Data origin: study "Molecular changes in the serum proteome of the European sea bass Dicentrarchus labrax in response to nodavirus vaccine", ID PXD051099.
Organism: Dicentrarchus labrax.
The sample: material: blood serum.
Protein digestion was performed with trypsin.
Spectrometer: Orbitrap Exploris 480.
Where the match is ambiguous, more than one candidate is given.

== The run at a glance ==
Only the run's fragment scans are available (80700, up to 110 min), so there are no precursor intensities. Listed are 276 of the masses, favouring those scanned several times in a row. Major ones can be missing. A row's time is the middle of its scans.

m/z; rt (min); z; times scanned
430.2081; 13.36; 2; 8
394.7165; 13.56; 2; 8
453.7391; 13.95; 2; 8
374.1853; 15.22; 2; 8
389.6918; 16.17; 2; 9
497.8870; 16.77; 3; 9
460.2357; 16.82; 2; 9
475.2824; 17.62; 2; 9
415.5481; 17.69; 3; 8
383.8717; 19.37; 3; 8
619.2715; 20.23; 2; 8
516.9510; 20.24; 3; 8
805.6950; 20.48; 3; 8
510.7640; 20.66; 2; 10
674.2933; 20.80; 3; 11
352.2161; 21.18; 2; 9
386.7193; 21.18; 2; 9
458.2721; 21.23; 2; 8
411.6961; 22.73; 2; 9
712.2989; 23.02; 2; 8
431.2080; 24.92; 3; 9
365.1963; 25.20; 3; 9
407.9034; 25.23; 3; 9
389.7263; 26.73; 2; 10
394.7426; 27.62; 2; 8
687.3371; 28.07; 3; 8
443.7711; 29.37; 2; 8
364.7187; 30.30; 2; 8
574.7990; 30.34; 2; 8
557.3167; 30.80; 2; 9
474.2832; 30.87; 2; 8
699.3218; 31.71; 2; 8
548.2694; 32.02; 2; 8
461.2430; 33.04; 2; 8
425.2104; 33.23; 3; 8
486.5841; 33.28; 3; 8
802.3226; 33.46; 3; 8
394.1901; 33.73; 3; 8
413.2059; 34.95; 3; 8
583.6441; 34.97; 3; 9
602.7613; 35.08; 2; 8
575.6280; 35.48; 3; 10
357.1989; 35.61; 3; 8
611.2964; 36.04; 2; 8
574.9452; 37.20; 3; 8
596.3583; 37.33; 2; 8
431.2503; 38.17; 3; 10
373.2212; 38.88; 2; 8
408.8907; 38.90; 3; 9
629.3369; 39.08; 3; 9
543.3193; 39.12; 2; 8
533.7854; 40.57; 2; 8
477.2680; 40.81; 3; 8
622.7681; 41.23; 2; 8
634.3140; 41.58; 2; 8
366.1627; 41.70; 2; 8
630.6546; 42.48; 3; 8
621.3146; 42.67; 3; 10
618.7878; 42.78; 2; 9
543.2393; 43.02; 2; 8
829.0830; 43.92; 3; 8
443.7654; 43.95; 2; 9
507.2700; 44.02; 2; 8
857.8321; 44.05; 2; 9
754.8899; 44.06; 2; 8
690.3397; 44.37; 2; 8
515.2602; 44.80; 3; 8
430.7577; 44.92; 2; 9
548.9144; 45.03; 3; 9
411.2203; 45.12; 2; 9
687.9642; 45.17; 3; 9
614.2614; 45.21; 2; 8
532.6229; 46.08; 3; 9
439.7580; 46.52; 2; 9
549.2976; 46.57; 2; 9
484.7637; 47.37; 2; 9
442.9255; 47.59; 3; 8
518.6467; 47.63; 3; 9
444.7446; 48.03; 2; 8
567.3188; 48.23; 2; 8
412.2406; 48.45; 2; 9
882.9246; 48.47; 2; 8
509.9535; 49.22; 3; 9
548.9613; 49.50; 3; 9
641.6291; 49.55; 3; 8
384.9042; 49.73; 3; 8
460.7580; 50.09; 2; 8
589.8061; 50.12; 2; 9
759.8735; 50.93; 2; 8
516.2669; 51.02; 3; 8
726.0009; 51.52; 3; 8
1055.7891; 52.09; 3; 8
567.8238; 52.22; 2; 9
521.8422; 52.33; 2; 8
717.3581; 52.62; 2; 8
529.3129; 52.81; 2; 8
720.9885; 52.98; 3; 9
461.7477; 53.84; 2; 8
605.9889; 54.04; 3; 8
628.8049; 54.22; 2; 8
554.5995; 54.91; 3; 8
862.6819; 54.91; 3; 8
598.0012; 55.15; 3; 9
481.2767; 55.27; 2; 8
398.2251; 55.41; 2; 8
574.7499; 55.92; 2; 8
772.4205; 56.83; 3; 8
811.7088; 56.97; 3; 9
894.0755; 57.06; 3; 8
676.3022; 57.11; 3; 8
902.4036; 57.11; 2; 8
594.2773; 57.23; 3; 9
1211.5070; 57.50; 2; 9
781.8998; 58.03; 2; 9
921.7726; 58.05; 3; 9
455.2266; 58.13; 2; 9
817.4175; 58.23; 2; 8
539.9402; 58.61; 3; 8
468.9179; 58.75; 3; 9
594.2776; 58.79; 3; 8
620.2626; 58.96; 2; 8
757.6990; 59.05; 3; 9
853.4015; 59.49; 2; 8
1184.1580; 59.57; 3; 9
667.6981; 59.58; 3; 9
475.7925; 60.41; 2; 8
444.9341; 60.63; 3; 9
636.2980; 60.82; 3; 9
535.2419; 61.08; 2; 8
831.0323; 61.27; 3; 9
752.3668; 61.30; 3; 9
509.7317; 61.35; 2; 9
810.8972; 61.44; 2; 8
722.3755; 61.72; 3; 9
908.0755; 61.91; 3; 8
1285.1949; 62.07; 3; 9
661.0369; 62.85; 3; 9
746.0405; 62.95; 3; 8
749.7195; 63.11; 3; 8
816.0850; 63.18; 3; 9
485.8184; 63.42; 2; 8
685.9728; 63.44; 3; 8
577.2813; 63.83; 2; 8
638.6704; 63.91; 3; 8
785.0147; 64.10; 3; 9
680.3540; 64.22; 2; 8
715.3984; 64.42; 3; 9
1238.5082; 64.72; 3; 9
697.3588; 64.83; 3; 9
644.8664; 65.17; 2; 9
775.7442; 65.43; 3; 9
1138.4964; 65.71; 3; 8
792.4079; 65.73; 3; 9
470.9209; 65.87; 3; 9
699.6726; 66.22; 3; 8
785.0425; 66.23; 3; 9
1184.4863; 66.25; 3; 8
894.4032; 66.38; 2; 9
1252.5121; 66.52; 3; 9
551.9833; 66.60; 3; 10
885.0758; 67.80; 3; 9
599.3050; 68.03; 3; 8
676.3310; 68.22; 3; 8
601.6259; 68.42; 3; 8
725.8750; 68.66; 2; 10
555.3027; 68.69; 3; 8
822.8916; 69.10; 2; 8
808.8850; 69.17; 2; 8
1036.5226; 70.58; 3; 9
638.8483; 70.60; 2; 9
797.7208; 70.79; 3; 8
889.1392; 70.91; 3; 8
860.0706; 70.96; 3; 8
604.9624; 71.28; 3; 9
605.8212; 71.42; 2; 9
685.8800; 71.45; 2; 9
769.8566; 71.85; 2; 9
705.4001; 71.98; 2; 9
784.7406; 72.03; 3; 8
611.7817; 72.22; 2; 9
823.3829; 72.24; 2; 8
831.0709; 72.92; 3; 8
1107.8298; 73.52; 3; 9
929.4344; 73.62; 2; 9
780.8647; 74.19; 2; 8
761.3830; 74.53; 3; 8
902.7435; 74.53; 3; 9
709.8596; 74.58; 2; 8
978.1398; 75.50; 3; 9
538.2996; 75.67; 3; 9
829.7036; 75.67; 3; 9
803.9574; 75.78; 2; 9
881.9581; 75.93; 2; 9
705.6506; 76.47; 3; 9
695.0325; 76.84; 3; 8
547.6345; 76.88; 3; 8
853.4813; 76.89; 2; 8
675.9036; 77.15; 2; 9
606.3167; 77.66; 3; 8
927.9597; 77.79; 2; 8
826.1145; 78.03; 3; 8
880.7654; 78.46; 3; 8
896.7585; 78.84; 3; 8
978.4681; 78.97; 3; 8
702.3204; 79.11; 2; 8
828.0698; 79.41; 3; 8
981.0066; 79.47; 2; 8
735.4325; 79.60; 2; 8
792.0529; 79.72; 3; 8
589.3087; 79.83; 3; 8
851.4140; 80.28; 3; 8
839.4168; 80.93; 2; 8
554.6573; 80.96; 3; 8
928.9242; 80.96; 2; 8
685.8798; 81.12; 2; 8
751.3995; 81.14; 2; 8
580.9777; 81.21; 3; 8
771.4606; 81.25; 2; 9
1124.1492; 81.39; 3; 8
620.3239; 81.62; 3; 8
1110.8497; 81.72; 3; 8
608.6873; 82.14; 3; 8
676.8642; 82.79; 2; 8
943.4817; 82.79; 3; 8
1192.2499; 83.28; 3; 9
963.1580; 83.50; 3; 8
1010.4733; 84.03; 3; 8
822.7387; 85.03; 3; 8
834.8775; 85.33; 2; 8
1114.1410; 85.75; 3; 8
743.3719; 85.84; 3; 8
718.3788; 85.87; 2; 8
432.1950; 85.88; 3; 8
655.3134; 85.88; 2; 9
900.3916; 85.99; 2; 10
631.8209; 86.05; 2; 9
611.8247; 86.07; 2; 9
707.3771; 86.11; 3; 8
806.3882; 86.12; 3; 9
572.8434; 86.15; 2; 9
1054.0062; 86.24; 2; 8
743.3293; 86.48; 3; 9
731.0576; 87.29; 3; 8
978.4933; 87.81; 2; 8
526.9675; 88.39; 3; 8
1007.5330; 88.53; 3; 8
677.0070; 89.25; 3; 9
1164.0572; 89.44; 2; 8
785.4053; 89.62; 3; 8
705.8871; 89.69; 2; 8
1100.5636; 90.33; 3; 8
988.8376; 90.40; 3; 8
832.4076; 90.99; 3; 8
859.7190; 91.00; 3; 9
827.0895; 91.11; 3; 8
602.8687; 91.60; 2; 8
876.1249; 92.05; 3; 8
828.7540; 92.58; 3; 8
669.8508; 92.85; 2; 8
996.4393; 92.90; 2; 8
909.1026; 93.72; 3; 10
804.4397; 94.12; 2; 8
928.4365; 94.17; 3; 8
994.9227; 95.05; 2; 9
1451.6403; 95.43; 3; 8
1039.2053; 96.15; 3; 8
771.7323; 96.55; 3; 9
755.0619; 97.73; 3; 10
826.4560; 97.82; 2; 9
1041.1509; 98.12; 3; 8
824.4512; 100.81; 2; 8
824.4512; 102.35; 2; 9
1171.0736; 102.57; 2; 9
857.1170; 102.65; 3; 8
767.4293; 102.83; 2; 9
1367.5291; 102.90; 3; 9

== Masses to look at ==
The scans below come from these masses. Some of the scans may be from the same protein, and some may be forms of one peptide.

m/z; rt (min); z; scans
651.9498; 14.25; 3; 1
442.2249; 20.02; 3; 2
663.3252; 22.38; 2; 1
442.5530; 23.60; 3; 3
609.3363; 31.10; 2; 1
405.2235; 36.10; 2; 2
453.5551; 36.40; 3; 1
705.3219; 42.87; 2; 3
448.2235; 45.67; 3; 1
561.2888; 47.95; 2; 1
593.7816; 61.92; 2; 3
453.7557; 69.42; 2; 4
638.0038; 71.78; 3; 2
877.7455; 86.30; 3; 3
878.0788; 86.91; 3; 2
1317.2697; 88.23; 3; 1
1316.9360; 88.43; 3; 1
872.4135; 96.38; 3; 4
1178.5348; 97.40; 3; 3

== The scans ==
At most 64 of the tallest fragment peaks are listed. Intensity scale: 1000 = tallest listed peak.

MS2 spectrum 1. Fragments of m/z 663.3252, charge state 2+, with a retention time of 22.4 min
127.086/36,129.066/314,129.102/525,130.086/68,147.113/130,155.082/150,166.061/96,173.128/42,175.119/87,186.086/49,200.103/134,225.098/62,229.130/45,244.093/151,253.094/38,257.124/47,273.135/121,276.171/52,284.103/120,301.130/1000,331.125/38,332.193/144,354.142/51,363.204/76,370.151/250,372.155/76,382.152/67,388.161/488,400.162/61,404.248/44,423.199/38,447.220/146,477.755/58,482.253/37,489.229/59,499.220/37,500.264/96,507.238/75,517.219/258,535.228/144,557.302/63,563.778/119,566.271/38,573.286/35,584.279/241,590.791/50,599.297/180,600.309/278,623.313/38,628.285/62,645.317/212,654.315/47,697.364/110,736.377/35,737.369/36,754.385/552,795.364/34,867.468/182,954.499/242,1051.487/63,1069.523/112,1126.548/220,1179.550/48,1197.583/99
Interpretation: GAAGDSLGLHN(+0.98)GQK
Certainty: high
From: Fibrinogen C-terminal domain-containing protein (LOC127373807, A0A8C4H4H1)
Interpreted peaks: 147.113 [y1 +K] | 332.193 [y3 +GQ] | 447.220 [y4 +N(+0.98)] | 584.279 [y5 +H] | 697.364 [y6 +L] | 754.385 [y7 +G] | 867.468 [y8 +L] | 954.499 [y9 +S] | 477.755 [y9++] | 1069.523 [y10 +D] | 1126.548 [y11 +G] | 563.778 [y11++] | 1197.583 [y12 +A] | 599.297 [y12++] | 129.066 [b2 +GA] | 200.103 [b3 +A] | 257.124 [b4 +G] | 372.155 [b5 +D] | 1051.487 [b12] | 1179.550 [b13 +Q] | 129.102 [y1-H2O] | 130.086 [y1-NH3] | 354.142 [b5-H2O] | 229.130 [a4] | 654.315 [parent-H2O++] | 186.086 [internal GQ] | 225.098 [internal HN(+0.98)-CO] | 244.093 [internal AGD] | 253.094 [internal HN(+0.98)] | 331.125 [internal AGDS] | 423.199 [internal GLHN(+0.98)]

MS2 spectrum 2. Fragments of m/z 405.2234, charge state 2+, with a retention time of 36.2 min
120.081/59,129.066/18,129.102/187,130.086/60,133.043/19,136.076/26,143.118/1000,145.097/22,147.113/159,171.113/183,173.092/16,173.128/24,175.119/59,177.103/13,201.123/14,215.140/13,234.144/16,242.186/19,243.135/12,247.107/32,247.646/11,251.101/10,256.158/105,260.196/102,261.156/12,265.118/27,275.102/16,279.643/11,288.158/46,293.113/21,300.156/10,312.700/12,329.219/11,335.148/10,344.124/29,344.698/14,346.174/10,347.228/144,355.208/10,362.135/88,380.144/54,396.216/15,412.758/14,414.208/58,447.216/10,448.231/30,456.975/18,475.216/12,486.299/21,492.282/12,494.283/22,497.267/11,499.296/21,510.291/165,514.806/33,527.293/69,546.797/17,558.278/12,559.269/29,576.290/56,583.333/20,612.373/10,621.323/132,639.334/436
Interpretation: GLEYSLK
Certainty: high
From: Fibrinogen C-terminal domain-containing protein (LOC127373807, A0A8C4H4H1)
Interpreted peaks: 147.113 [y1 +K] | 260.196 [y2 +L] | 347.228 [y3 +S] | 510.291 [y4 +Y] | 639.334 [y5 +E] | 171.113 [b2 +GL] | 300.156 [b3 +E] | 129.102 [y1-H2O] | 130.086 [y1-NH3] | 242.186 [y2-H2O] | 329.219 [y3-H2O] | 492.282 [y4-H2O] | 621.323 [y5-H2O] | 143.118 [a2] | 396.216 [parent-H2O++] | 173.128 [internal SL-CO] | 201.123 [internal SL] | 215.140 [internal LE-CO] | 243.135 [internal LE] | 251.101 [internal YS] | 265.118 [internal EY-CO] | 275.102 [internal EY-H2O] | 293.113 [internal EY] | 362.135 [internal EYS-H2O] | 380.144 [internal EYS] | 136.076 [immonium Y]

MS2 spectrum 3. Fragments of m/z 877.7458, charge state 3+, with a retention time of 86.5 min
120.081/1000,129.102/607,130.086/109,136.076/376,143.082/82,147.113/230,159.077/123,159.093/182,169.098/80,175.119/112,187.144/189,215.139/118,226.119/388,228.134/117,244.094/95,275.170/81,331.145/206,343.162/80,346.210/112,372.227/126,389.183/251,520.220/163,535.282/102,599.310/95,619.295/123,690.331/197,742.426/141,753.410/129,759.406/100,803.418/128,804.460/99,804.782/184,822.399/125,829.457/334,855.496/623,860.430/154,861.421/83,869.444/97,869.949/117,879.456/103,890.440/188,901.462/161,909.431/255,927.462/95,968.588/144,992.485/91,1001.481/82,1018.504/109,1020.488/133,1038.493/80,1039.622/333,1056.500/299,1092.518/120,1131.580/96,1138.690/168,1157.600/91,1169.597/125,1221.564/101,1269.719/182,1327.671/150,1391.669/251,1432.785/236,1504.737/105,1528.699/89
Interpretation: TGFGSAAGEYWLGLETMHLM(+15.99)TQSK
Certainty: fairly high
From: Fibrinogen C-terminal domain-containing protein (LOC127373807, A0A8C4H4H1)
Interpreted peaks: 147.113 [y1 +K] | 860.430 [y7] | 1092.518 [y9 +TM] | 1221.564 [y10 +E] | 1391.669 [y12 +GL] | 1504.737 [y13 +L] | 927.462 [y15++ +YW] | 1020.488 [y17++ +GE] | 159.077 [b2 +TG] | 129.102 [y1-H2O] | 130.086 [y1-NH3] | 1327.671 [y12-CH4SO] | 120.081 [immonium F] | 136.076 [immonium Y] | 159.093 [immonium W]

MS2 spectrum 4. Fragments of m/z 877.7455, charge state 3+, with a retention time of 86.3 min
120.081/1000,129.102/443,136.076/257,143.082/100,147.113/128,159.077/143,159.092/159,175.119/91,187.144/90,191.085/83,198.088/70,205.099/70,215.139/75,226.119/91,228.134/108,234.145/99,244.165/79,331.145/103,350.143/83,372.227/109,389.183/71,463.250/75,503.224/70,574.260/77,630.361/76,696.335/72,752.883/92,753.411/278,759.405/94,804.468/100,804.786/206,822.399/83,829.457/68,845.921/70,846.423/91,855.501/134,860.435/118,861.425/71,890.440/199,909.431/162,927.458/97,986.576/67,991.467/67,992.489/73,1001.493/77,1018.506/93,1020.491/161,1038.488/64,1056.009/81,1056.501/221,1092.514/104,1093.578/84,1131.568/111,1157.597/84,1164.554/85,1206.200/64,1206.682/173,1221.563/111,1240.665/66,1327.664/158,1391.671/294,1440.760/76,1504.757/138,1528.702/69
The same precursor as scan 3 and at about the same time. Recurring here: that scan's y1, y7, y9, y10, y12, y13, y15++ and y17++.
Interpretation: TGFGSAAGEYWLGLETMHLM(+15.99)TQSK
Certainty: fairly high
From: Fibrinogen C-terminal domain-containing protein (LOC127373807, A0A8C4H4H1)
Interpreted peaks: 147.113 [y1 +K] | 234.145 [y2 +S] | 463.250 [y4 +TQ] | 860.435 [y7 +HLM(+15.99)] | 991.467 [y8 +M] | 1092.514 [y9 +T] | 1221.563 [y10 +E] | 1391.671 [y12 +GL] | 696.335 [y12++] | 1504.757 [y13 +L] | 752.883 [y13++] | 845.921 [y14++ +W] | 927.458 [y15++ +Y] | 1020.491 [y17++ +GE] | 1056.009 [y18++ +A] | 159.077 [b2 +TG] | 129.102 [y1-H2O] | 1327.664 [y12-CH4SO] | 1440.760 [y13-CH4SO] | 503.224 [b6-H2O] | 574.260 [b7-H2O] | 143.082 [internal AA] | 205.099 [internal GF] | 120.081 [immonium F] | 136.076 [immonium Y] | 159.092 [immonium W] | 846.423 [y14++ M+1]

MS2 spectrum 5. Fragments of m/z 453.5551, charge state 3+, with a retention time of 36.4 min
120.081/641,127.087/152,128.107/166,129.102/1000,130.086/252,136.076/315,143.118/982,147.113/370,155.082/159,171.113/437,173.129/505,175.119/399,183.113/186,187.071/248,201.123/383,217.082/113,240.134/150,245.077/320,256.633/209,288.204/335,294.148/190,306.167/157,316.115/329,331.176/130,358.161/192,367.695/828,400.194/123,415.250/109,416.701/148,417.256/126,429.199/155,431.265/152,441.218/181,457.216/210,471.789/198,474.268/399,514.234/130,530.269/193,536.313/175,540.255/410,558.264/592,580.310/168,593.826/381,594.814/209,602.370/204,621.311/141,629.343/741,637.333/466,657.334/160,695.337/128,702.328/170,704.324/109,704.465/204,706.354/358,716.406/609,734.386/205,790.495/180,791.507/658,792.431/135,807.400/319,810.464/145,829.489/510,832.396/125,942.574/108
Interpretation: RQDGTVNFFM(+15.99)K
Certainty: high
From: Fibrinogen C-terminal domain-containing protein (LOC127373807, A0A8C4H4H1)
Interpreted peaks: 147.113 [y1 +K] | 294.148 [y2 +M(+15.99)] | 441.218 [y3 +F] | 702.328 [y5 +NF] | 400.194 [b3 +RQD] | 457.216 [b4 +G] | 558.264 [b5 +T] | 657.334 [b6 +V] | 129.102 [y1-H2O] | 130.086 [y1-NH3] | 540.255 [b5-H2O] | 530.269 [a5] | 120.081 [immonium F]
Likely also present: VADELLNKGEIR, charge 3, m/z 452.92; its peaks: 171.113 [b2] | 175.119 [y1] | 288.204 [y2] | 474.268 [y4] | 716.406 [y6] | 829.489 [y7] | 942.574 [y8]

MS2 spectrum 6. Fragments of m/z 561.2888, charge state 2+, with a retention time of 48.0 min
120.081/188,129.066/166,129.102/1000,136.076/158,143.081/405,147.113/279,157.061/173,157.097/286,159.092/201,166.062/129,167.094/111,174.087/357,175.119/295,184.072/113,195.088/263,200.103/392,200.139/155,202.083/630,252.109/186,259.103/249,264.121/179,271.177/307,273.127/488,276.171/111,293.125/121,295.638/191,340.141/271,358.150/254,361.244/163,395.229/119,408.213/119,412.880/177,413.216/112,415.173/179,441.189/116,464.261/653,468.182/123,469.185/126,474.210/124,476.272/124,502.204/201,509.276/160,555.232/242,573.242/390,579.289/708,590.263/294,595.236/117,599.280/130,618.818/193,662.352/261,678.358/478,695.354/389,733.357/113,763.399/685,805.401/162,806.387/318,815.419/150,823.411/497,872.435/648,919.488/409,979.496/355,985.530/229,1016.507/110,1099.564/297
Interpretation: AAGVQWNTFK
Certainty: high
From: Fibrinogen C-terminal domain-containing protein (LOC127373807, A0A8C4H4H1)
Interpreted peaks: 147.113 [y1 +K] | 395.229 [y3 +TF] | 509.276 [y4 +N] | 695.354 [y5 +W] | 823.411 [y6 +Q] | 979.496 [y8 +GV] | 143.081 [b2 +AA] | 200.103 [b3 +G] | 129.102 [y1-H2O] | 276.171 [y2-H2O] | 805.401 [y6-H2O] | 806.387 [y6-NH3] | 120.081 [immonium F] | 159.092 [immonium W]
Likely also present: NSGVTWDTLK, charge 2, m/z 560.79; its peaks: 202.083 [b2] | 259.103 [b3] | 361.244 [y3] | 476.272 [y4] | 662.352 [y5] | 763.399 [y6] | 919.488 [y8]

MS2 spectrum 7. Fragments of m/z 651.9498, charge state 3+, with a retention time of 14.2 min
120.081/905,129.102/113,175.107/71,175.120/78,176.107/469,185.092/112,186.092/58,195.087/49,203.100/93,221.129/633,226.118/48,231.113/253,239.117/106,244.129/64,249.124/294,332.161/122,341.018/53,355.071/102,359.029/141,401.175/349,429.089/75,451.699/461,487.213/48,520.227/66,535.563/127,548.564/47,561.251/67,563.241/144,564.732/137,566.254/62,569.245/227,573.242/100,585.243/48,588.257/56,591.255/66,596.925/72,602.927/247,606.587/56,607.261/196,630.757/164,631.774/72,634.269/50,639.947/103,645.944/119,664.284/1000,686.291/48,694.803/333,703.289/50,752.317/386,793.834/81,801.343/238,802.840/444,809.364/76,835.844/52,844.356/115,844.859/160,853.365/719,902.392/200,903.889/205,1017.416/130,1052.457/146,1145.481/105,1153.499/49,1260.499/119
Interpretation: FTTTDKDQDTHGSNC(+57.02)AR
Certainty: high
From: Fibrinogen C-terminal domain-containing protein (LOC127373807, A0A8C4H4H1)
Interpreted peaks: 175.120 [y1 +R] | 520.227 [y4 +NC(+57.02)A] | 607.261 [y5 +S] | 664.284 [y6 +G] | 801.343 [y7 +H] | 401.175 [y7++] | 902.392 [y8 +T] | 451.699 [y8++] | 1017.416 [y9 +D] | 1145.481 [y10 +Q] | 573.242 [y10++] | 1260.499 [y11 +D] | 630.757 [y11++] | 694.803 [y12++ +K] | 752.317 [y13++ +D] | 802.840 [y14++ +T] | 535.563 [y14+++] | 853.365 [y15++ +T] | 569.245 [y15+++] | 903.889 [y16++ +T] | 602.927 [y16+++] | 249.124 [b2 +FT] | 809.364 [b7] | 1052.457 [b9 +QD] | 1153.499 [b10 +T] | 564.732 [y10-NH3++] | 686.291 [y12-NH3++] | 793.834 [y14-H2O++] | 844.356 [y15-H2O++] | 844.859 [y15-NH3++] | 231.113 [b2-H2O] | 332.161 [b3-H2O] | 221.129 [a2] | 645.944 [parent-H2O+++] | 195.087 [internal HG] | 244.129 [internal DK] | 487.213 [internal DKDQ] | 120.081 [immonium F]

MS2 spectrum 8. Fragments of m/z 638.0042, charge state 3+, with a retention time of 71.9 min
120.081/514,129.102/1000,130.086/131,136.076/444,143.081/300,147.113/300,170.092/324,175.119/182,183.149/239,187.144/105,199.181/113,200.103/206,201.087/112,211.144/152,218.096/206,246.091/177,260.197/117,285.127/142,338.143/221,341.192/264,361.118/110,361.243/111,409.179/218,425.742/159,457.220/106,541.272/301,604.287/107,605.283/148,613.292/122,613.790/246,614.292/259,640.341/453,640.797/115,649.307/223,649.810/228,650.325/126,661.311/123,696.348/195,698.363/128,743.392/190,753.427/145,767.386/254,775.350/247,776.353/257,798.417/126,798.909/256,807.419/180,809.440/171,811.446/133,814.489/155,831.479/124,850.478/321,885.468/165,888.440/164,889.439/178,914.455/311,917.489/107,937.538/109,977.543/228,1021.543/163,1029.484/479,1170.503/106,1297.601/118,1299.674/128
Relative to scan 6, the neutral mass is about 790.43 Da heavier. Shared peaks include that scan's b2, b3 and y1.
Interpretation: AAGVQWNTFKGLEYSLK
Certainty: high
From: Fibrinogen C-terminal domain-containing protein (LOC127373807, A0A8C4H4H1)
Interpreted peaks: 147.113 [y1 +K] | 260.197 [y2 +L] | 809.440 [y7] | 937.538 [y8 +K] | 743.392 [y12++] | 807.419 [y13++ +Q] | 885.468 [y15++ +GV] | 143.081 [b2 +AA] | 200.103 [b3 +G] | 129.102 [y1-H2O] | 130.086 [y1-NH3] | 798.417 [y13-H2O++] | 798.909 [y13-NH3++] | 120.081 [immonium F] | 136.076 [immonium Y]
Likely also present: NMDFAMNLYR, charge 2, m/z 637.79; its peaks: 175.119 [y1] | 246.091 [b2] | 361.118 [b3] | 696.348 [y5] | 767.386 [y6] | 914.455 [y7] | 1029.484 [y8]

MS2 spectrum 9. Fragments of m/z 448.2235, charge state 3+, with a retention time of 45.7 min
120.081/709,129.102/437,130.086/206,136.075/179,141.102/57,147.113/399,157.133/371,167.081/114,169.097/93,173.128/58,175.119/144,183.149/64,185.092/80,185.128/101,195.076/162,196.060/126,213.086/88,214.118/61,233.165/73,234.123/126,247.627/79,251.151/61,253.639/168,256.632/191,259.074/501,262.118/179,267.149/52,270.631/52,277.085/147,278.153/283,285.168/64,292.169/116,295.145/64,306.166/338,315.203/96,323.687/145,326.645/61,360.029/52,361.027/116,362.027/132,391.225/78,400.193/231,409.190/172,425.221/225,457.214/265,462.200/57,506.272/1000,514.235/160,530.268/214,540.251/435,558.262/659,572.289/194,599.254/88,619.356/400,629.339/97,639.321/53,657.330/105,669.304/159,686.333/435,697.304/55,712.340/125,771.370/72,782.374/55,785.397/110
Relative to scan 5, the neutral mass is about 15.99 Da lighter. Shared peaks include scan 5's b3, b4, b5, b6 and y1. Shifted by that mass: scan 5's y2 to 278.153, y3 to 425.221, y5 to 686.333.
Interpretation: RQDGTVNFFMK
Certainty: high
From: Fibrinogen C-terminal domain-containing protein (LOC127373807, A0A8C4H4H1)
Interpreted peaks: 147.113 [y1 +K] | 278.153 [y2 +M] | 425.221 [y3 +F] | 572.289 [y4 +F] | 686.333 [y5 +N] | 785.397 [y6 +V] | 285.168 [b2 +RQ] | 400.193 [b3 +D] | 457.214 [b4 +G] | 558.262 [b5 +T] | 657.330 [b6 +V] | 771.370 [b7 +N] | 129.102 [y1-H2O] | 130.086 [y1-NH3] | 669.304 [y5-NH3] | 540.251 [b5-H2O] | 270.631 [b5-H2O++] | 639.321 [b6-H2O] | 530.268 [a5] | 629.339 [a6] | 120.081 [immonium F]

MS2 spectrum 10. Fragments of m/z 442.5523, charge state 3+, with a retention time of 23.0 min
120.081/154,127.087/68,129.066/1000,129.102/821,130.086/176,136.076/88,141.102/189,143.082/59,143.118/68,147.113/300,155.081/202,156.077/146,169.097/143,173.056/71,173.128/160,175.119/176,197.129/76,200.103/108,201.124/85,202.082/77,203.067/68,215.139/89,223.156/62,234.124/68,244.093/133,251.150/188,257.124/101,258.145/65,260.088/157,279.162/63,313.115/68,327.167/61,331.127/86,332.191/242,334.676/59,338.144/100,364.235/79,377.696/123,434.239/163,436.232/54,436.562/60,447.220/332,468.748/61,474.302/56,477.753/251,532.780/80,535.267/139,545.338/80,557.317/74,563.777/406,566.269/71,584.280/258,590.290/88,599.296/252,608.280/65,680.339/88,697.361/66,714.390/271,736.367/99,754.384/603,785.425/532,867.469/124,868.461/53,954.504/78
The same neutral mass as scan 1, at another charge. Recurring here: that scan's y5, y6, y7, y8, y9, y9++, y11++ and y12++.
Interpretation: GAAGDSLGLHN(+0.98)GQK
Certainty: high
From: Fibrinogen C-terminal domain-containing protein (LOC127373807, A0A8C4H4H1)
Interpreted peaks: 147.113 [y1 +K] | 332.191 [y3 +GQ] | 447.220 [y4 +N(+0.98)] | 584.280 [y5 +H] | 697.361 [y6 +L] | 754.384 [y7 +G] | 377.696 [y7++] | 867.469 [y8 +L] | 434.239 [y8++] | 954.504 [y9 +S] | 477.753 [y9++] | 535.267 [y10++ +D] | 563.777 [y11++ +G] | 599.296 [y12++ +A] | 129.066 [b2 +GA] | 200.103 [b3 +A] | 257.124 [b4 +G] | 129.102 [y1-H2O] | 130.086 [y1-NH3] | 258.145 [y2-NH3] | 680.339 [y6-NH3] | 468.748 [y9-H2O++] | 590.290 [y12-H2O++] | 143.082 [internal AA] | 173.056 [internal GD] | 173.128 [internal SL-CO] | 201.124 [internal SL] | 203.067 [internal DS] | 223.156 [internal LH-CO] | 244.093 [internal AGD] | 251.150 [internal LH] | 260.088 [internal GDS] | 331.127 [internal AGDS]

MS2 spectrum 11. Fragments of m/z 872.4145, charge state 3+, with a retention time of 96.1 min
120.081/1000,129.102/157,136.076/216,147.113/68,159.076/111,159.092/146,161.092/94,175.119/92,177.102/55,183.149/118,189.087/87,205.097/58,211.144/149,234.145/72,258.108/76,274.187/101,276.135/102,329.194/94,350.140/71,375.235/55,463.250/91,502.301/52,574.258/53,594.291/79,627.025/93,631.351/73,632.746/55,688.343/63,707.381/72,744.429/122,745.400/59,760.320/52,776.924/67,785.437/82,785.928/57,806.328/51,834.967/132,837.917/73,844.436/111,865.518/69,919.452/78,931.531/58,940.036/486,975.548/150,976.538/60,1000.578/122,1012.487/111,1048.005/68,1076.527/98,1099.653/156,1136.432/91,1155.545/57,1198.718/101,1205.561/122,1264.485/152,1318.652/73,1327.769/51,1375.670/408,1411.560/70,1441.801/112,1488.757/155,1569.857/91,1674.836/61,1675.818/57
Against scan 4, this peptide measures about 15.99 Da lighter. Recurring here: that scan's b2, y1, y2 and y4. Moved by the same mass, divided by the ion's charge: scan 4's y7 to 844.436, y9 to 1076.527, y10 to 1205.561, y12 to 1375.670, y12++ to 688.343.
Interpretation: TGFGSAAGEYWLGLETMHLMTQSK
Certainty: high
From: Fibrinogen C-terminal domain-containing protein (LOC127373807, A0A8C4H4H1)
Interpreted peaks: 147.113 [y1 +K] | 234.145 [y2 +S] | 463.250 [y4 +TQ] | 594.291 [y5 +M] | 707.381 [y6 +L] | 844.436 [y7 +H] | 1076.527 [y9 +TM] | 1205.561 [y10 +E] | 1318.652 [y11 +L] | 1375.670 [y12 +G] | 688.343 [y12++] | 1488.757 [y13 +L] | 1674.836 [y14 +W] | 837.917 [y14++] | 919.452 [y15++ +Y] | 1012.487 [y17++ +GE] | 1048.005 [y18++ +A] | 1155.545 [y21++ +GSA] | 159.076 [b2 +TG] | 129.102 [y1-H2O] | 574.258 [b7-H2O] | 760.320 [b9-H2O] | 177.102 [internal GF-CO] | 205.097 [internal GF] | 258.108 [internal AGE] | 120.081 [immonium F] | 136.076 [immonium Y] | 159.092 [immonium W]

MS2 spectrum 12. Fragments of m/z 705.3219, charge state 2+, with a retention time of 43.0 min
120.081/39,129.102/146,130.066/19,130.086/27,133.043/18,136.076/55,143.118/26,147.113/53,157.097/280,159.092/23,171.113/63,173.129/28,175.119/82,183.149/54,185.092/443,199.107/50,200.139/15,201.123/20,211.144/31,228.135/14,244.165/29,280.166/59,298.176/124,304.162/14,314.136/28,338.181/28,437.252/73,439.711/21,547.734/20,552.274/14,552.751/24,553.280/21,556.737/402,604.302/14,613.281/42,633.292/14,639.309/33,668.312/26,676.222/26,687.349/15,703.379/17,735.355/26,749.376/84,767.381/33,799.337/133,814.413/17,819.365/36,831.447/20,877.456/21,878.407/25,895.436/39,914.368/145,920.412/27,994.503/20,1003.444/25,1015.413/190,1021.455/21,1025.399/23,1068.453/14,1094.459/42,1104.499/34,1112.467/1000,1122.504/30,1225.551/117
Interpretation: SPLPTDC(+57.02)SDVYR
Certainty: high
From: Fibrinogen C-terminal domain-containing protein (LOC127373807, A0A8C4H4H1)
Interpreted peaks: 175.119 [y1 +R] | 338.181 [y2 +Y] | 437.252 [y3 +V] | 552.274 [y4 +D] | 639.309 [y5 +S] | 799.337 [y6 +C(+57.02)] | 914.368 [y7 +D] | 1015.413 [y8 +T] | 1112.467 [y9 +P] | 556.737 [y9++] | 1225.551 [y10 +L] | 613.281 [y10++] | 185.092 [b2 +SP] | 298.176 [b3 +L] | 1094.459 [y9-H2O] | 547.734 [y9-H2O++] | 280.166 [b3-H2O] | 157.097 [a2] | 171.113 [internal PT-CO] | 183.149 [internal PL-CO] | 199.107 [internal PT] | 211.144 [internal PL] | 314.136 [internal PTD] | 676.222 [internal PTDC(+57.02)SD] | 133.043 [immonium C(cam)] | 136.076 [immonium Y]

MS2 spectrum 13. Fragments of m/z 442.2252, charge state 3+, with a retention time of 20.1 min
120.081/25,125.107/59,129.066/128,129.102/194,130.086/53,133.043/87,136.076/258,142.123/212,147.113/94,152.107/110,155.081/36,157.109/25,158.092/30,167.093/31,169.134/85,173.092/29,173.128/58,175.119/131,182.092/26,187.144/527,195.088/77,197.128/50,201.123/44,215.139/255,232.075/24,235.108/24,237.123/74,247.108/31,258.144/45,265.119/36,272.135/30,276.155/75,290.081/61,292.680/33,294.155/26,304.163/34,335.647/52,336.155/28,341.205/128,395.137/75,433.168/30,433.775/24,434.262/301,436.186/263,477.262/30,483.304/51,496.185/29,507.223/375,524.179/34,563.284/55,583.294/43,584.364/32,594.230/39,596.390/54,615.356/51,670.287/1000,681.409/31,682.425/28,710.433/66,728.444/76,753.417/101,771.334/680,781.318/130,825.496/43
Relative to scan 10, the neutral mass is about 0.98 Da lighter. Shared peaks include that scan's b2 and y1. Shifted by that mass, divided by the ion's charge: scan 10's y5 to 583.294, y9++ to 477.262, y11++ to 563.284.
Interpretation: GAAGDSLGLHNGQK
Certainty: fairly high
From: Fibrinogen C-terminal domain-containing protein (LOC127373807, A0A8C4H4H1)
Interpreted peaks: 147.113 [y1 +K] | 583.294 [y5] | 477.262 [y9++] | 563.284 [y11++ +GD] | 129.066 [b2 +GA] | 129.102 [y1-H2O] | 130.086 [y1-NH3] | 258.144 [y2-NH3] | 182.092 [b3-H2O]

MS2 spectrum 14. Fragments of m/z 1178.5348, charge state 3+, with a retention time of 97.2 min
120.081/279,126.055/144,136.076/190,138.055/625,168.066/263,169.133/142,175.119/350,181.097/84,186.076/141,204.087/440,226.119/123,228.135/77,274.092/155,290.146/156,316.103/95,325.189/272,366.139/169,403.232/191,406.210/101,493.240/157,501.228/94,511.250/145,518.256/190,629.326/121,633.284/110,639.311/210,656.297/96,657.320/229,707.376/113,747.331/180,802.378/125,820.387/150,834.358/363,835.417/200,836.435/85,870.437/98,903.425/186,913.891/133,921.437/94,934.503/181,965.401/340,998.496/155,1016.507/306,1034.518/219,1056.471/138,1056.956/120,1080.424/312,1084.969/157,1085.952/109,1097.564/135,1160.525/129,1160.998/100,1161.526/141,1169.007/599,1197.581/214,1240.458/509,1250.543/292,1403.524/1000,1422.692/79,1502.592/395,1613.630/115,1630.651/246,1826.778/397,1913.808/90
Interpretation: AGSGLDGVYTIYPAGPTSPVQVYC(+57.02)DMSNDDIDR
Certainty: high
From: Fibrinogen C-terminal domain-containing protein (LOC127373807, A0A8C4H4H1)
Interpreted peaks: 175.119 [y1 +R] | 290.146 [y2 +D] | 403.232 [y3 +I] | 518.256 [y4 +D] | 633.284 [y5 +D] | 747.331 [y6 +N] | 834.358 [y7 +S] | 965.401 [y8 +M] | 1080.424 [y9 +D] | 1240.458 [y10 +C(+57.02)] | 1403.524 [y11 +Y] | 1502.592 [y12 +V] | 1630.651 [y13 +Q] | 1826.778 [y15 +PV] | 913.891 [y15++] | 1913.808 [y16 +S] | 1084.969 [y19++ +GPT] | 1169.007 [y21++ +PA] | 1250.543 [y22++ +Y] | 501.228 [b6] | 657.320 [b8 +GV] | 820.387 [b9 +Y] | 921.437 [b10 +T] | 1034.518 [b11 +I] | 1197.581 [b12 +Y] | 1422.692 [b15 +PAG] | 1613.630 [y13-NH3] | 639.311 [b8-H2O] | 802.378 [b9-H2O] | 903.425 [b10-H2O] | 1016.507 [b11-H2O] | 629.326 [a8] | 226.119 [internal PAG] | 228.135 [internal VQ] | 325.189 [internal PVQ] | 511.250 [internal PAGPTS] | 136.076 [immonium Y]

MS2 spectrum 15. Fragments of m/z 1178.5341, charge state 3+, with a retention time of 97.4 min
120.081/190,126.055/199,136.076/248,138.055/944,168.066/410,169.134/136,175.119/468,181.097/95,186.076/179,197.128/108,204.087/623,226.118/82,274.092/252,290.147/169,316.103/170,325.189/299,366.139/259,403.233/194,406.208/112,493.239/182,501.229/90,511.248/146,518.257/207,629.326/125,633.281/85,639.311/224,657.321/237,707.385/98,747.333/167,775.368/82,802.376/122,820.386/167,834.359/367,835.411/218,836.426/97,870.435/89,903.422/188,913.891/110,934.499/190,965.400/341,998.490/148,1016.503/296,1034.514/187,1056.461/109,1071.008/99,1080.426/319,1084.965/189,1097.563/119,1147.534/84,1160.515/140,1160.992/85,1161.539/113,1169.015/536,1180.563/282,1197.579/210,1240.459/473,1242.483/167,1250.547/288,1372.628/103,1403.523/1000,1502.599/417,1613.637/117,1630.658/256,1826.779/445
The same precursor as scan 14 and at about the same time. The peaks in common include scan 14's y11, y12, y13, y15, y15++, y19++, y21++ and y22++.
Interpretation: AGSGLDGVYTIYPAGPTSPVQVYC(+57.02)DMSNDDIDR
Certainty: high
From: Fibrinogen C-terminal domain-containing protein (LOC127373807, A0A8C4H4H1)
Interpreted peaks: 175.119 [y1 +R] | 290.147 [y2 +D] | 403.233 [y3 +I] | 518.257 [y4 +D] | 633.281 [y5 +D] | 747.333 [y6 +N] | 834.359 [y7 +S] | 965.400 [y8 +M] | 1080.426 [y9 +D] | 1240.459 [y10 +C(+57.02)] | 1403.523 [y11 +Y] | 1502.599 [y12 +V] | 1630.658 [y13 +Q] | 1826.779 [y15 +PV] | 913.891 [y15++] | 1056.461 [y18++ +PTS] | 1084.965 [y19++ +G] | 1169.015 [y21++ +PA] | 1250.547 [y22++ +Y] | 501.229 [b6] | 657.321 [b8 +GV] | 820.386 [b9 +Y] | 1034.514 [b11 +TI] | 1197.579 [b12 +Y] | 1613.637 [y13-NH3] | 1160.515 [y21-NH3++] | 639.311 [b8-H2O] | 802.376 [b9-H2O] | 903.422 [b10-H2O] | 1016.503 [b11-H2O] | 629.326 [a8] | 169.134 [internal PV-CO] | 197.128 [internal PV] | 226.118 [internal PAG] | 325.189 [internal PVQ] | 511.248 [internal PAGPTS] | 136.076 [immonium Y]

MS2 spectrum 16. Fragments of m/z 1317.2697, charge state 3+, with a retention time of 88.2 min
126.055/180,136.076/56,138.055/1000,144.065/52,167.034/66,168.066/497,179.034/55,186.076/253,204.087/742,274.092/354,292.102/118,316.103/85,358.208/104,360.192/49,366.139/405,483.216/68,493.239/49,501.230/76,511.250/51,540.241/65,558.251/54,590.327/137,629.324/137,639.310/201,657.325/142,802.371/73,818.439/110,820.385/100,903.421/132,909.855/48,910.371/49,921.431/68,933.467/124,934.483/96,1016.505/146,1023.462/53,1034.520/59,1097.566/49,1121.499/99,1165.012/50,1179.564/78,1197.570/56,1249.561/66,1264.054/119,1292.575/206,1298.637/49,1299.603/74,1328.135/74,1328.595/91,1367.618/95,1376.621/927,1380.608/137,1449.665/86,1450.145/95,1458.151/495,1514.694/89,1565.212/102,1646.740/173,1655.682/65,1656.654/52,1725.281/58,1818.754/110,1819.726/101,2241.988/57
Interpretation: AGSGLDGVYTIYPAGPTSPVQVYC(+57.02)DMSNDDIDRSAEK with an M+1 precursor
Certainty: high
From: Fibrinogen C-terminal domain-containing protein (LOC127373807, A0A8C4H4H1)
Interpreted peaks: 590.327 [y5] | 818.439 [y7 +ID] | 933.467 [y8 +D] | 1249.561 [y11 +SND] | 1380.608 [y12 +M] | 1655.682 [y14 +C(+57.02)D] | 1818.754 [y15 +Y] | 909.855 [y15++] | 2241.988 [y19] | 1121.499 [y19++] | 1165.012 [y20++ +S] | 1264.054 [y22++ +PT] | 1292.575 [y23++ +G] | 1376.621 [y25++ +PA] | 1458.151 [y26++ +Y] | 1514.694 [y27++ +I] | 1565.212 [y28++ +T] | 1646.740 [y29++ +Y] | 501.230 [b6] | 558.251 [b7 +G] | 657.325 [b8 +V] | 820.385 [b9 +Y] | 921.431 [b10 +T] | 1034.520 [b11 +I] | 1197.570 [b12 +Y] | 1367.618 [y25-H2O++] | 483.216 [b6-H2O] | 540.241 [b7-H2O] | 639.310 [b8-H2O] | 802.371 [b9-H2O] | 903.421 [b10-H2O] | 1016.505 [b11-H2O] | 1179.564 [b12-H2O] | 629.324 [a8] | 511.250 [internal PAGPTS] | 136.076 [immonium Y]

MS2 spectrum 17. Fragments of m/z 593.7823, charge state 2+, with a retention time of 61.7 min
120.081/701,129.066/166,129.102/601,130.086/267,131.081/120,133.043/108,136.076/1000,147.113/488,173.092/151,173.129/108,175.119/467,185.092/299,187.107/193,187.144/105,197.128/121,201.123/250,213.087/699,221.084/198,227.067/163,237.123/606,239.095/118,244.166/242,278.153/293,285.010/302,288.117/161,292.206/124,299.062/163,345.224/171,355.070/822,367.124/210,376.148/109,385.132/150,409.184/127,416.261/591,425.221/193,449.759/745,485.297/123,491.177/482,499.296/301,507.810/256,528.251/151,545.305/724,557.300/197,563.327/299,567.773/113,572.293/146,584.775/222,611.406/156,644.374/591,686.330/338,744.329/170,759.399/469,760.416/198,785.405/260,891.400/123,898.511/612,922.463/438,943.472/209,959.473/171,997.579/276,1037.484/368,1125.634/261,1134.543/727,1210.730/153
Relative to scan 9, the neutral mass is about 156.10 Da lighter. The peaks in common include scan 9's y1, y2, y3, y4, y5 and y6.
Interpretation: QDGTVNFFMK
Certainty: high
From: Fibrinogen C-terminal domain-containing protein (LOC127373807, A0A8C4H4H1)
Interpreted peaks: 147.113 [y1 +K] | 278.153 [y2 +M] | 425.221 [y3 +F] | 572.293 [y4 +F] | 686.330 [y5 +N] | 785.405 [y6 +V] | 943.472 [y8 +GT] | 129.102 [y1-H2O] | 130.086 [y1-NH3] | 227.067 [b2-NH3] | 385.132 [b4-NH3] | 744.329 [b7-H2O] | 891.400 [b8-H2O] | 584.775 [parent-H2O++] | 120.081 [immonium F]

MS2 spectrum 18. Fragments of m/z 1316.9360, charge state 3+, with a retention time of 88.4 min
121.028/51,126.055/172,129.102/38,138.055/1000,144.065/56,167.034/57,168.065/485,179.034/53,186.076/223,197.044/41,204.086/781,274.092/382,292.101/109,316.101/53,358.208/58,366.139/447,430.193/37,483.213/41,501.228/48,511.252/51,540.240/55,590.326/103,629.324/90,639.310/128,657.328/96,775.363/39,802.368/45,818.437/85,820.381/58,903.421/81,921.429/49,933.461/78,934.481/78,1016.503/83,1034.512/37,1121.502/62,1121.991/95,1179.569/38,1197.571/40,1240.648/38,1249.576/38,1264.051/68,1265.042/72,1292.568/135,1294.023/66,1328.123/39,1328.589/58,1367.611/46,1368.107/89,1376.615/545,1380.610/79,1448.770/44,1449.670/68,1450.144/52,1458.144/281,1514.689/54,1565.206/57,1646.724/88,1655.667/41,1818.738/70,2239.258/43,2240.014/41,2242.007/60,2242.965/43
Relative to scan 14, the neutral mass is about 415.20 Da heavier. Recurring here: scan 14's b6, b8, b9, b10, b11 and b12. Shifted by that mass: scan 14's y1 to 590.326 (y5 here), y3 to 818.437 (y7 here), y4 to 933.461 (y8 here), y7 to 1249.576 (y11 here), y8 to 1380.610 (y12 here).
Interpretation: AGSGLDGVYTIYPAGPTSPVQVYC(+57.02)DMSNDDIDRSAEK
Certainty: fairly high
From: Fibrinogen C-terminal domain-containing protein (LOC127373807, A0A8C4H4H1)
Interpreted peaks: 590.326 [y5] | 818.437 [y7 +ID] | 933.461 [y8 +D] | 1249.576 [y11 +SND] | 1380.610 [y12 +M] | 1655.667 [y14 +C(+57.02)D] | 1818.738 [y15 +Y] | 2242.007 [y19] | 1121.502 [y19++] | 1264.051 [y22++ +PTS] | 1292.568 [y23++ +G] | 1376.615 [y25++ +PA] | 1458.144 [y26++ +Y] | 1514.689 [y27++ +I] | 1565.206 [y28++ +T] | 1646.724 [y29++ +Y] | 501.228 [b6] | 657.328 [b8 +GV] | 820.381 [b9 +Y] | 921.429 [b10 +T] | 1034.512 [b11 +I] | 1197.571 [b12 +Y] | 129.102 [y1-H2O] | 1367.611 [y25-H2O++] | 1368.107 [y25-NH3++] | 483.213 [b6-H2O] | 540.240 [b7-H2O] | 639.310 [b8-H2O] | 802.368 [b9-H2O] | 903.421 [b10-H2O] | 1016.503 [b11-H2O] | 1179.569 [b12-H2O] | 629.324 [a8] | 511.252 [internal PAGPTS]

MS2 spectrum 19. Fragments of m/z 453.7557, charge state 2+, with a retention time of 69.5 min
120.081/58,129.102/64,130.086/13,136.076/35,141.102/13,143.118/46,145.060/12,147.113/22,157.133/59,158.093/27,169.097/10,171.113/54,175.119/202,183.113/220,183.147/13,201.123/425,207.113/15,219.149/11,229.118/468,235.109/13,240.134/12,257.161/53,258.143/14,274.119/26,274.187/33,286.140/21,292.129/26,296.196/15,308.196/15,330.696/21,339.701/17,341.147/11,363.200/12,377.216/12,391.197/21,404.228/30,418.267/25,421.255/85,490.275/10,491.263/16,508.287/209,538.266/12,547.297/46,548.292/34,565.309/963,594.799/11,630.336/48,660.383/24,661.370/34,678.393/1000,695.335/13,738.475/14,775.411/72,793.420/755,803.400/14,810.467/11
Interpretation: LDLGSFVR
Certainty: high
From: Fibrinogen C-terminal domain-containing protein (LOC127373807, A0A8C4H4H1)
Interpreted peaks: 175.119 [y1 +R] | 274.187 [y2 +V] | 421.255 [y3 +F] | 508.287 [y4 +S] | 565.309 [y5 +G] | 678.393 [y6 +L] | 339.701 [y6++] | 793.420 [y7 +D] | 229.118 [b2 +LD] | 158.093 [y1-NH3] | 257.161 [y2-NH3] | 404.228 [y3-NH3] | 490.275 [y4-H2O] | 491.263 [y4-NH3] | 547.297 [y5-H2O] | 660.383 [y6-H2O] | 661.370 [y6-NH3] | 330.696 [y6-H2O++] | 775.411 [y7-H2O] | 201.123 [a2] | 143.118 [internal LG-CO] | 145.060 [internal GS] | 171.113 [internal LG] | 207.113 [internal SF-CO] | 235.109 [internal SF] | 240.134 [internal LGS-H2O] | 258.143 [internal LGS] | 274.119 [internal GSF-H2O] | 286.140 [internal DLG] | 292.129 [internal GSF] | 391.197 [internal GSFV] | 120.081 [immonium F]

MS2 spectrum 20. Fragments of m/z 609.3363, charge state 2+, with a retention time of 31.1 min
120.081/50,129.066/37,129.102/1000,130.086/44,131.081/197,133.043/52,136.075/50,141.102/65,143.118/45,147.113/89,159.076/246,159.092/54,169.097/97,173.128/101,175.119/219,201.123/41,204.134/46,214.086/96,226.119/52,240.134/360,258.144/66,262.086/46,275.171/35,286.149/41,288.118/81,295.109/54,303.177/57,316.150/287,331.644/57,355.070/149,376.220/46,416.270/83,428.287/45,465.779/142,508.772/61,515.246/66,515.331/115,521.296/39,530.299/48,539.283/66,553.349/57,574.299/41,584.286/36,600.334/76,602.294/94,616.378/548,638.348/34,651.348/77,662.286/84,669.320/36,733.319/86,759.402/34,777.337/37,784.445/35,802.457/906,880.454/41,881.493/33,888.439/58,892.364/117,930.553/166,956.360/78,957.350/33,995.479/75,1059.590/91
Interpretation: SAEKWTVIQR
Certainty: high
From: Fibrinogen C-terminal domain-containing protein (LOC127373807, A0A8C4H4H1)
Interpreted peaks: 175.119 [y1 +R] | 303.177 [y2 +Q] | 515.331 [y4 +VI] | 616.378 [y5 +T] | 802.457 [y6 +W] | 930.553 [y7 +K] | 465.779 [y7++] | 1059.590 [y8 +E] | 530.299 [y8++] | 159.076 [b2 +SA] | 288.118 [b3 +E] | 602.294 [b5 +KW] | 286.149 [y2-NH3] | 784.445 [y6-H2O] | 521.296 [y8-H2O++] | 584.286 [b5-H2O] | 131.081 [a2] | 574.299 [a5] | 600.334 [parent-H2O++] | 173.128 [internal TV-CO] | 201.123 [internal TV] | 159.092 [immonium W]
Likely also present: KEADAM(+15.99)AVDGGQVYTAGK, charge 3, m/z 609.62; its peaks: 147.113 [y1] | 204.134 [y2] | 258.144 [b2] | 275.171 [y3] | 376.220 [y4] | 515.246 [b5] | 539.283 [y5] | 638.348 [y6] | 662.286 [b6] | 733.319 [b7] | 880.454 [y9] | 995.479 [y10]

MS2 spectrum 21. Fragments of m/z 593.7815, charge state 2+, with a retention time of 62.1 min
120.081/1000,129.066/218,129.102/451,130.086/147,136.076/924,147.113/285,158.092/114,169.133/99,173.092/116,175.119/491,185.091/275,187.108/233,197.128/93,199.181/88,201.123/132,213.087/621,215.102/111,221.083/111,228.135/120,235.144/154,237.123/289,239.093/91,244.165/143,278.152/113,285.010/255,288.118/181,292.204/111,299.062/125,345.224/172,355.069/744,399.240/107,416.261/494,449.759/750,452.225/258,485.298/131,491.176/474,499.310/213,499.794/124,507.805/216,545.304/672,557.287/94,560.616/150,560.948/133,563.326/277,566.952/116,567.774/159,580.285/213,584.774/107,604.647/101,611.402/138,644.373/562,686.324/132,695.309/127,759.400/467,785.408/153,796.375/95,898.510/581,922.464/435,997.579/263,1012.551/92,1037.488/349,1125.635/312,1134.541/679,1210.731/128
The same precursor as scan 17 and at about the same time. Shared peaks include that scan's y1, y2, y5 and y6.
Interpretation: QDGTVNFFMK
Certainty: fairly high
From: Fibrinogen C-terminal domain-containing protein (LOC127373807, A0A8C4H4H1)
Interpreted peaks: 147.113 [y1 +K] | 278.152 [y2 +M] | 686.324 [y5 +NFF] | 785.408 [y6 +V] | 129.102 [y1-H2O] | 130.086 [y1-NH3] | 584.774 [parent-H2O++] | 120.081 [immonium F]

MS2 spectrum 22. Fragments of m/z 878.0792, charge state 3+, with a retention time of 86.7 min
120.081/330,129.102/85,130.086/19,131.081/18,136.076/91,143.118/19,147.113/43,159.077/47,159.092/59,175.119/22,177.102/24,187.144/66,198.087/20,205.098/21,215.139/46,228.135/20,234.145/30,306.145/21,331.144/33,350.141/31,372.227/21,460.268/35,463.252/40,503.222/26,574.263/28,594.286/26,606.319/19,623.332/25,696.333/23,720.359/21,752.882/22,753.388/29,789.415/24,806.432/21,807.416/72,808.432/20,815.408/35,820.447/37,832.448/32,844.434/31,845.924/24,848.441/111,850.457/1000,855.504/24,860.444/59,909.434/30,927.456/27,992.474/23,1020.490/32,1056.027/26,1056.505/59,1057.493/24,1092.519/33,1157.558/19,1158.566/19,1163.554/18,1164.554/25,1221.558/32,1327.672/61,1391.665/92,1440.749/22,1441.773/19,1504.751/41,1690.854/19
Interpretation: TGFGSAAGEYWLGLETM(+15.99)HLMTQSK with an M+1 precursor
Certainty: fairly high
Runners-up: TGFGSAAGEYWLGLETMHLM(+15.99)TQSK with an M+1 precursor (very low)
Localization is not certain.
From: Fibrinogen C-terminal domain-containing protein (LOC127373807, A0A8C4H4H1)
Interpreted peaks (best match): 147.113 [y1 +K] | 234.145 [y2 +S] | 463.252 [y4 +TQ] | 594.286 [y5 +M] | 844.434 [y7 +HL] | 1092.519 [y9 +TM(+15.99)] | 1221.558 [y10 +E] | 1391.665 [y12 +GL] | 696.333 [y12++] | 1504.751 [y13 +L] | 752.882 [y13++] | 1690.854 [y14 +W] | 845.924 [y14++] | 927.456 [y15++ +Y] | 1020.490 [y17++ +GE] | 1163.554 [y21++] | 159.077 [b2 +TG] | 306.145 [b3 +F] | 129.102 [y1-H2O] | 130.086 [y1-NH3] | 1157.558 [y10-CH4SO] | 1327.672 [y12-CH4SO] | 1440.749 [y13-CH4SO] | 503.222 [b6-H2O] | 574.263 [b7-H2O] | 131.081 [a2] | 120.081 [immonium F] | 136.076 [immonium Y] | 159.092 [immonium W] | 753.388 [y13++ M+1] | 1158.566 [y10-CH4SO M+1]

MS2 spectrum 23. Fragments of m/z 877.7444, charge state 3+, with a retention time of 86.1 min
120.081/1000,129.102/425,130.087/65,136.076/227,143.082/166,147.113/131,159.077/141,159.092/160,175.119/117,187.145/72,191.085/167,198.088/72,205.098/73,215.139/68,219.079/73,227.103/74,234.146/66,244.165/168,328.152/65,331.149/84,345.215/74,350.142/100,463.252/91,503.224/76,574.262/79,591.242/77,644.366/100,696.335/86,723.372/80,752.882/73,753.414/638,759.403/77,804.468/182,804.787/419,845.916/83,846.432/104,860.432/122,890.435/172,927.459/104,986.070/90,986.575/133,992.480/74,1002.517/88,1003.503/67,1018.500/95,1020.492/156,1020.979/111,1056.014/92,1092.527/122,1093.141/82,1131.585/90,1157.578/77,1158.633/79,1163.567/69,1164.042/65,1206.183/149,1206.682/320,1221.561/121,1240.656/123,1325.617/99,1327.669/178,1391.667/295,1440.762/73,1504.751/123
The same precursor as scan 4 and at about the same time. Shared peaks include that scan's y12, y12++, y13, y13++, y14++, y15++, y17++ and y18++.
Interpretation: TGFGSAAGEYWLGLETMHLM(+15.99)TQSK
Certainty: high
From: Fibrinogen C-terminal domain-containing protein (LOC127373807, A0A8C4H4H1)
Interpreted peaks: 147.113 [y1 +K] | 234.146 [y2 +S] | 463.252 [y4 +TQ] | 723.372 [y6 +LM(+15.99)] | 860.432 [y7 +H] | 1092.527 [y9 +TM] | 1221.561 [y10 +E] | 1391.667 [y12 +GL] | 696.335 [y12++] | 1504.751 [y13 +L] | 752.882 [y13++] | 845.916 [y14++ +W] | 927.459 [y15++ +Y] | 1020.492 [y17++ +GE] | 1056.014 [y18++ +A] | 159.077 [b2 +TG] | 129.102 [y1-H2O] | 130.087 [y1-NH3] | 1327.669 [y12-CH4SO] | 1440.762 [y13-CH4SO] | 503.224 [b6-H2O] | 574.262 [b7-H2O] | 120.081 [immonium F] | 136.076 [immonium Y] | 159.092 [immonium W]

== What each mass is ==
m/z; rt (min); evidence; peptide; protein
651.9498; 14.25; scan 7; FTTTDKDQDTHGSNC(+57.02)AR; Fibrinogen C-terminal domain-containing protein (A0A8C4H4H1)
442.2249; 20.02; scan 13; GAAGDSLGLHNGQK; Fibrinogen C-terminal domain-containing protein (A0A8C4H4H1)
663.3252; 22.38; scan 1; GAAGDSLGLHN(+0.98)GQK; Fibrinogen C-terminal domain-containing protein (A0A8C4H4H1)
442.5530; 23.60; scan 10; GAAGDSLGLHN(+0.98)GQK; Fibrinogen C-terminal domain-containing protein (A0A8C4H4H1)
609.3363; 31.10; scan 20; SAEKWTVIQR; Fibrinogen C-terminal domain-containing protein (A0A8C4H4H1)
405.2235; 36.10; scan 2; GLEYSLK; Fibrinogen C-terminal domain-containing protein (A0A8C4H4H1)
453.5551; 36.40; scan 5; RQDGTVNFFM(+15.99)K; Fibrinogen C-terminal domain-containing protein (A0A8C4H4H1)
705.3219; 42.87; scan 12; SPLPTDC(+57.02)SDVYR; Fibrinogen C-terminal domain-containing protein (A0A8C4H4H1)
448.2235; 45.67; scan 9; RQDGTVNFFMK; Fibrinogen C-terminal domain-containing protein (A0A8C4H4H1)
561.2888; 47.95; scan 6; AAGVQWNTFK; Fibrinogen C-terminal domain-containing protein (A0A8C4H4H1)
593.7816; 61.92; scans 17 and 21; QDGTVNFFMK; Fibrinogen C-terminal domain-containing protein (A0A8C4H4H1)
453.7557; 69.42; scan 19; LDLGSFVR; Fibrinogen C-terminal domain-containing protein (A0A8C4H4H1)
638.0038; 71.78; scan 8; AAGVQWNTFKGLEYSLK; Fibrinogen C-terminal domain-containing protein (A0A8C4H4H1)
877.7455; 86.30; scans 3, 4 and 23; TGFGSAAGEYWLGLETMHLM(+15.99)TQSK; Fibrinogen C-terminal domain-containing protein (A0A8C4H4H1)
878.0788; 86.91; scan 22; TGFGSAAGEYWLGLETM(+15.99)HLMTQSK with an M+1 precursor (site uncertain); Fibrinogen C-terminal domain-containing protein (A0A8C4H4H1)
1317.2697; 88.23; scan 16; AGSGLDGVYTIYPAGPTSPVQVYC(+57.02)DMSNDDIDRSAEK with an M+1 precursor; Fibrinogen C-terminal domain-containing protein (A0A8C4H4H1)
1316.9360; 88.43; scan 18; AGSGLDGVYTIYPAGPTSPVQVYC(+57.02)DMSNDDIDRSAEK; Fibrinogen C-terminal domain-containing protein (A0A8C4H4H1)
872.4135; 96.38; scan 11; TGFGSAAGEYWLGLETMHLMTQSK; Fibrinogen C-terminal domain-containing protein (A0A8C4H4H1)
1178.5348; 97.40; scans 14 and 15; AGSGLDGVYTIYPAGPTSPVQVYC(+57.02)DMSNDDIDR; Fibrinogen C-terminal domain-containing protein (A0A8C4H4H1)

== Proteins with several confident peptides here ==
- Scans 1, 2, 3, 4, 5, 6, 7, 8, 9, 10, 11, 12, 13, 14, 15, 16, 17, 18, 19, 20, 21, 22 and 23: 13 peptides of Fibrinogen C-terminal domain-containing protein (LOC127373807, A0A8C4H4H1). These scans cover residues 18-83, 89-112, 146-184 and 212-228 of its 239 residues.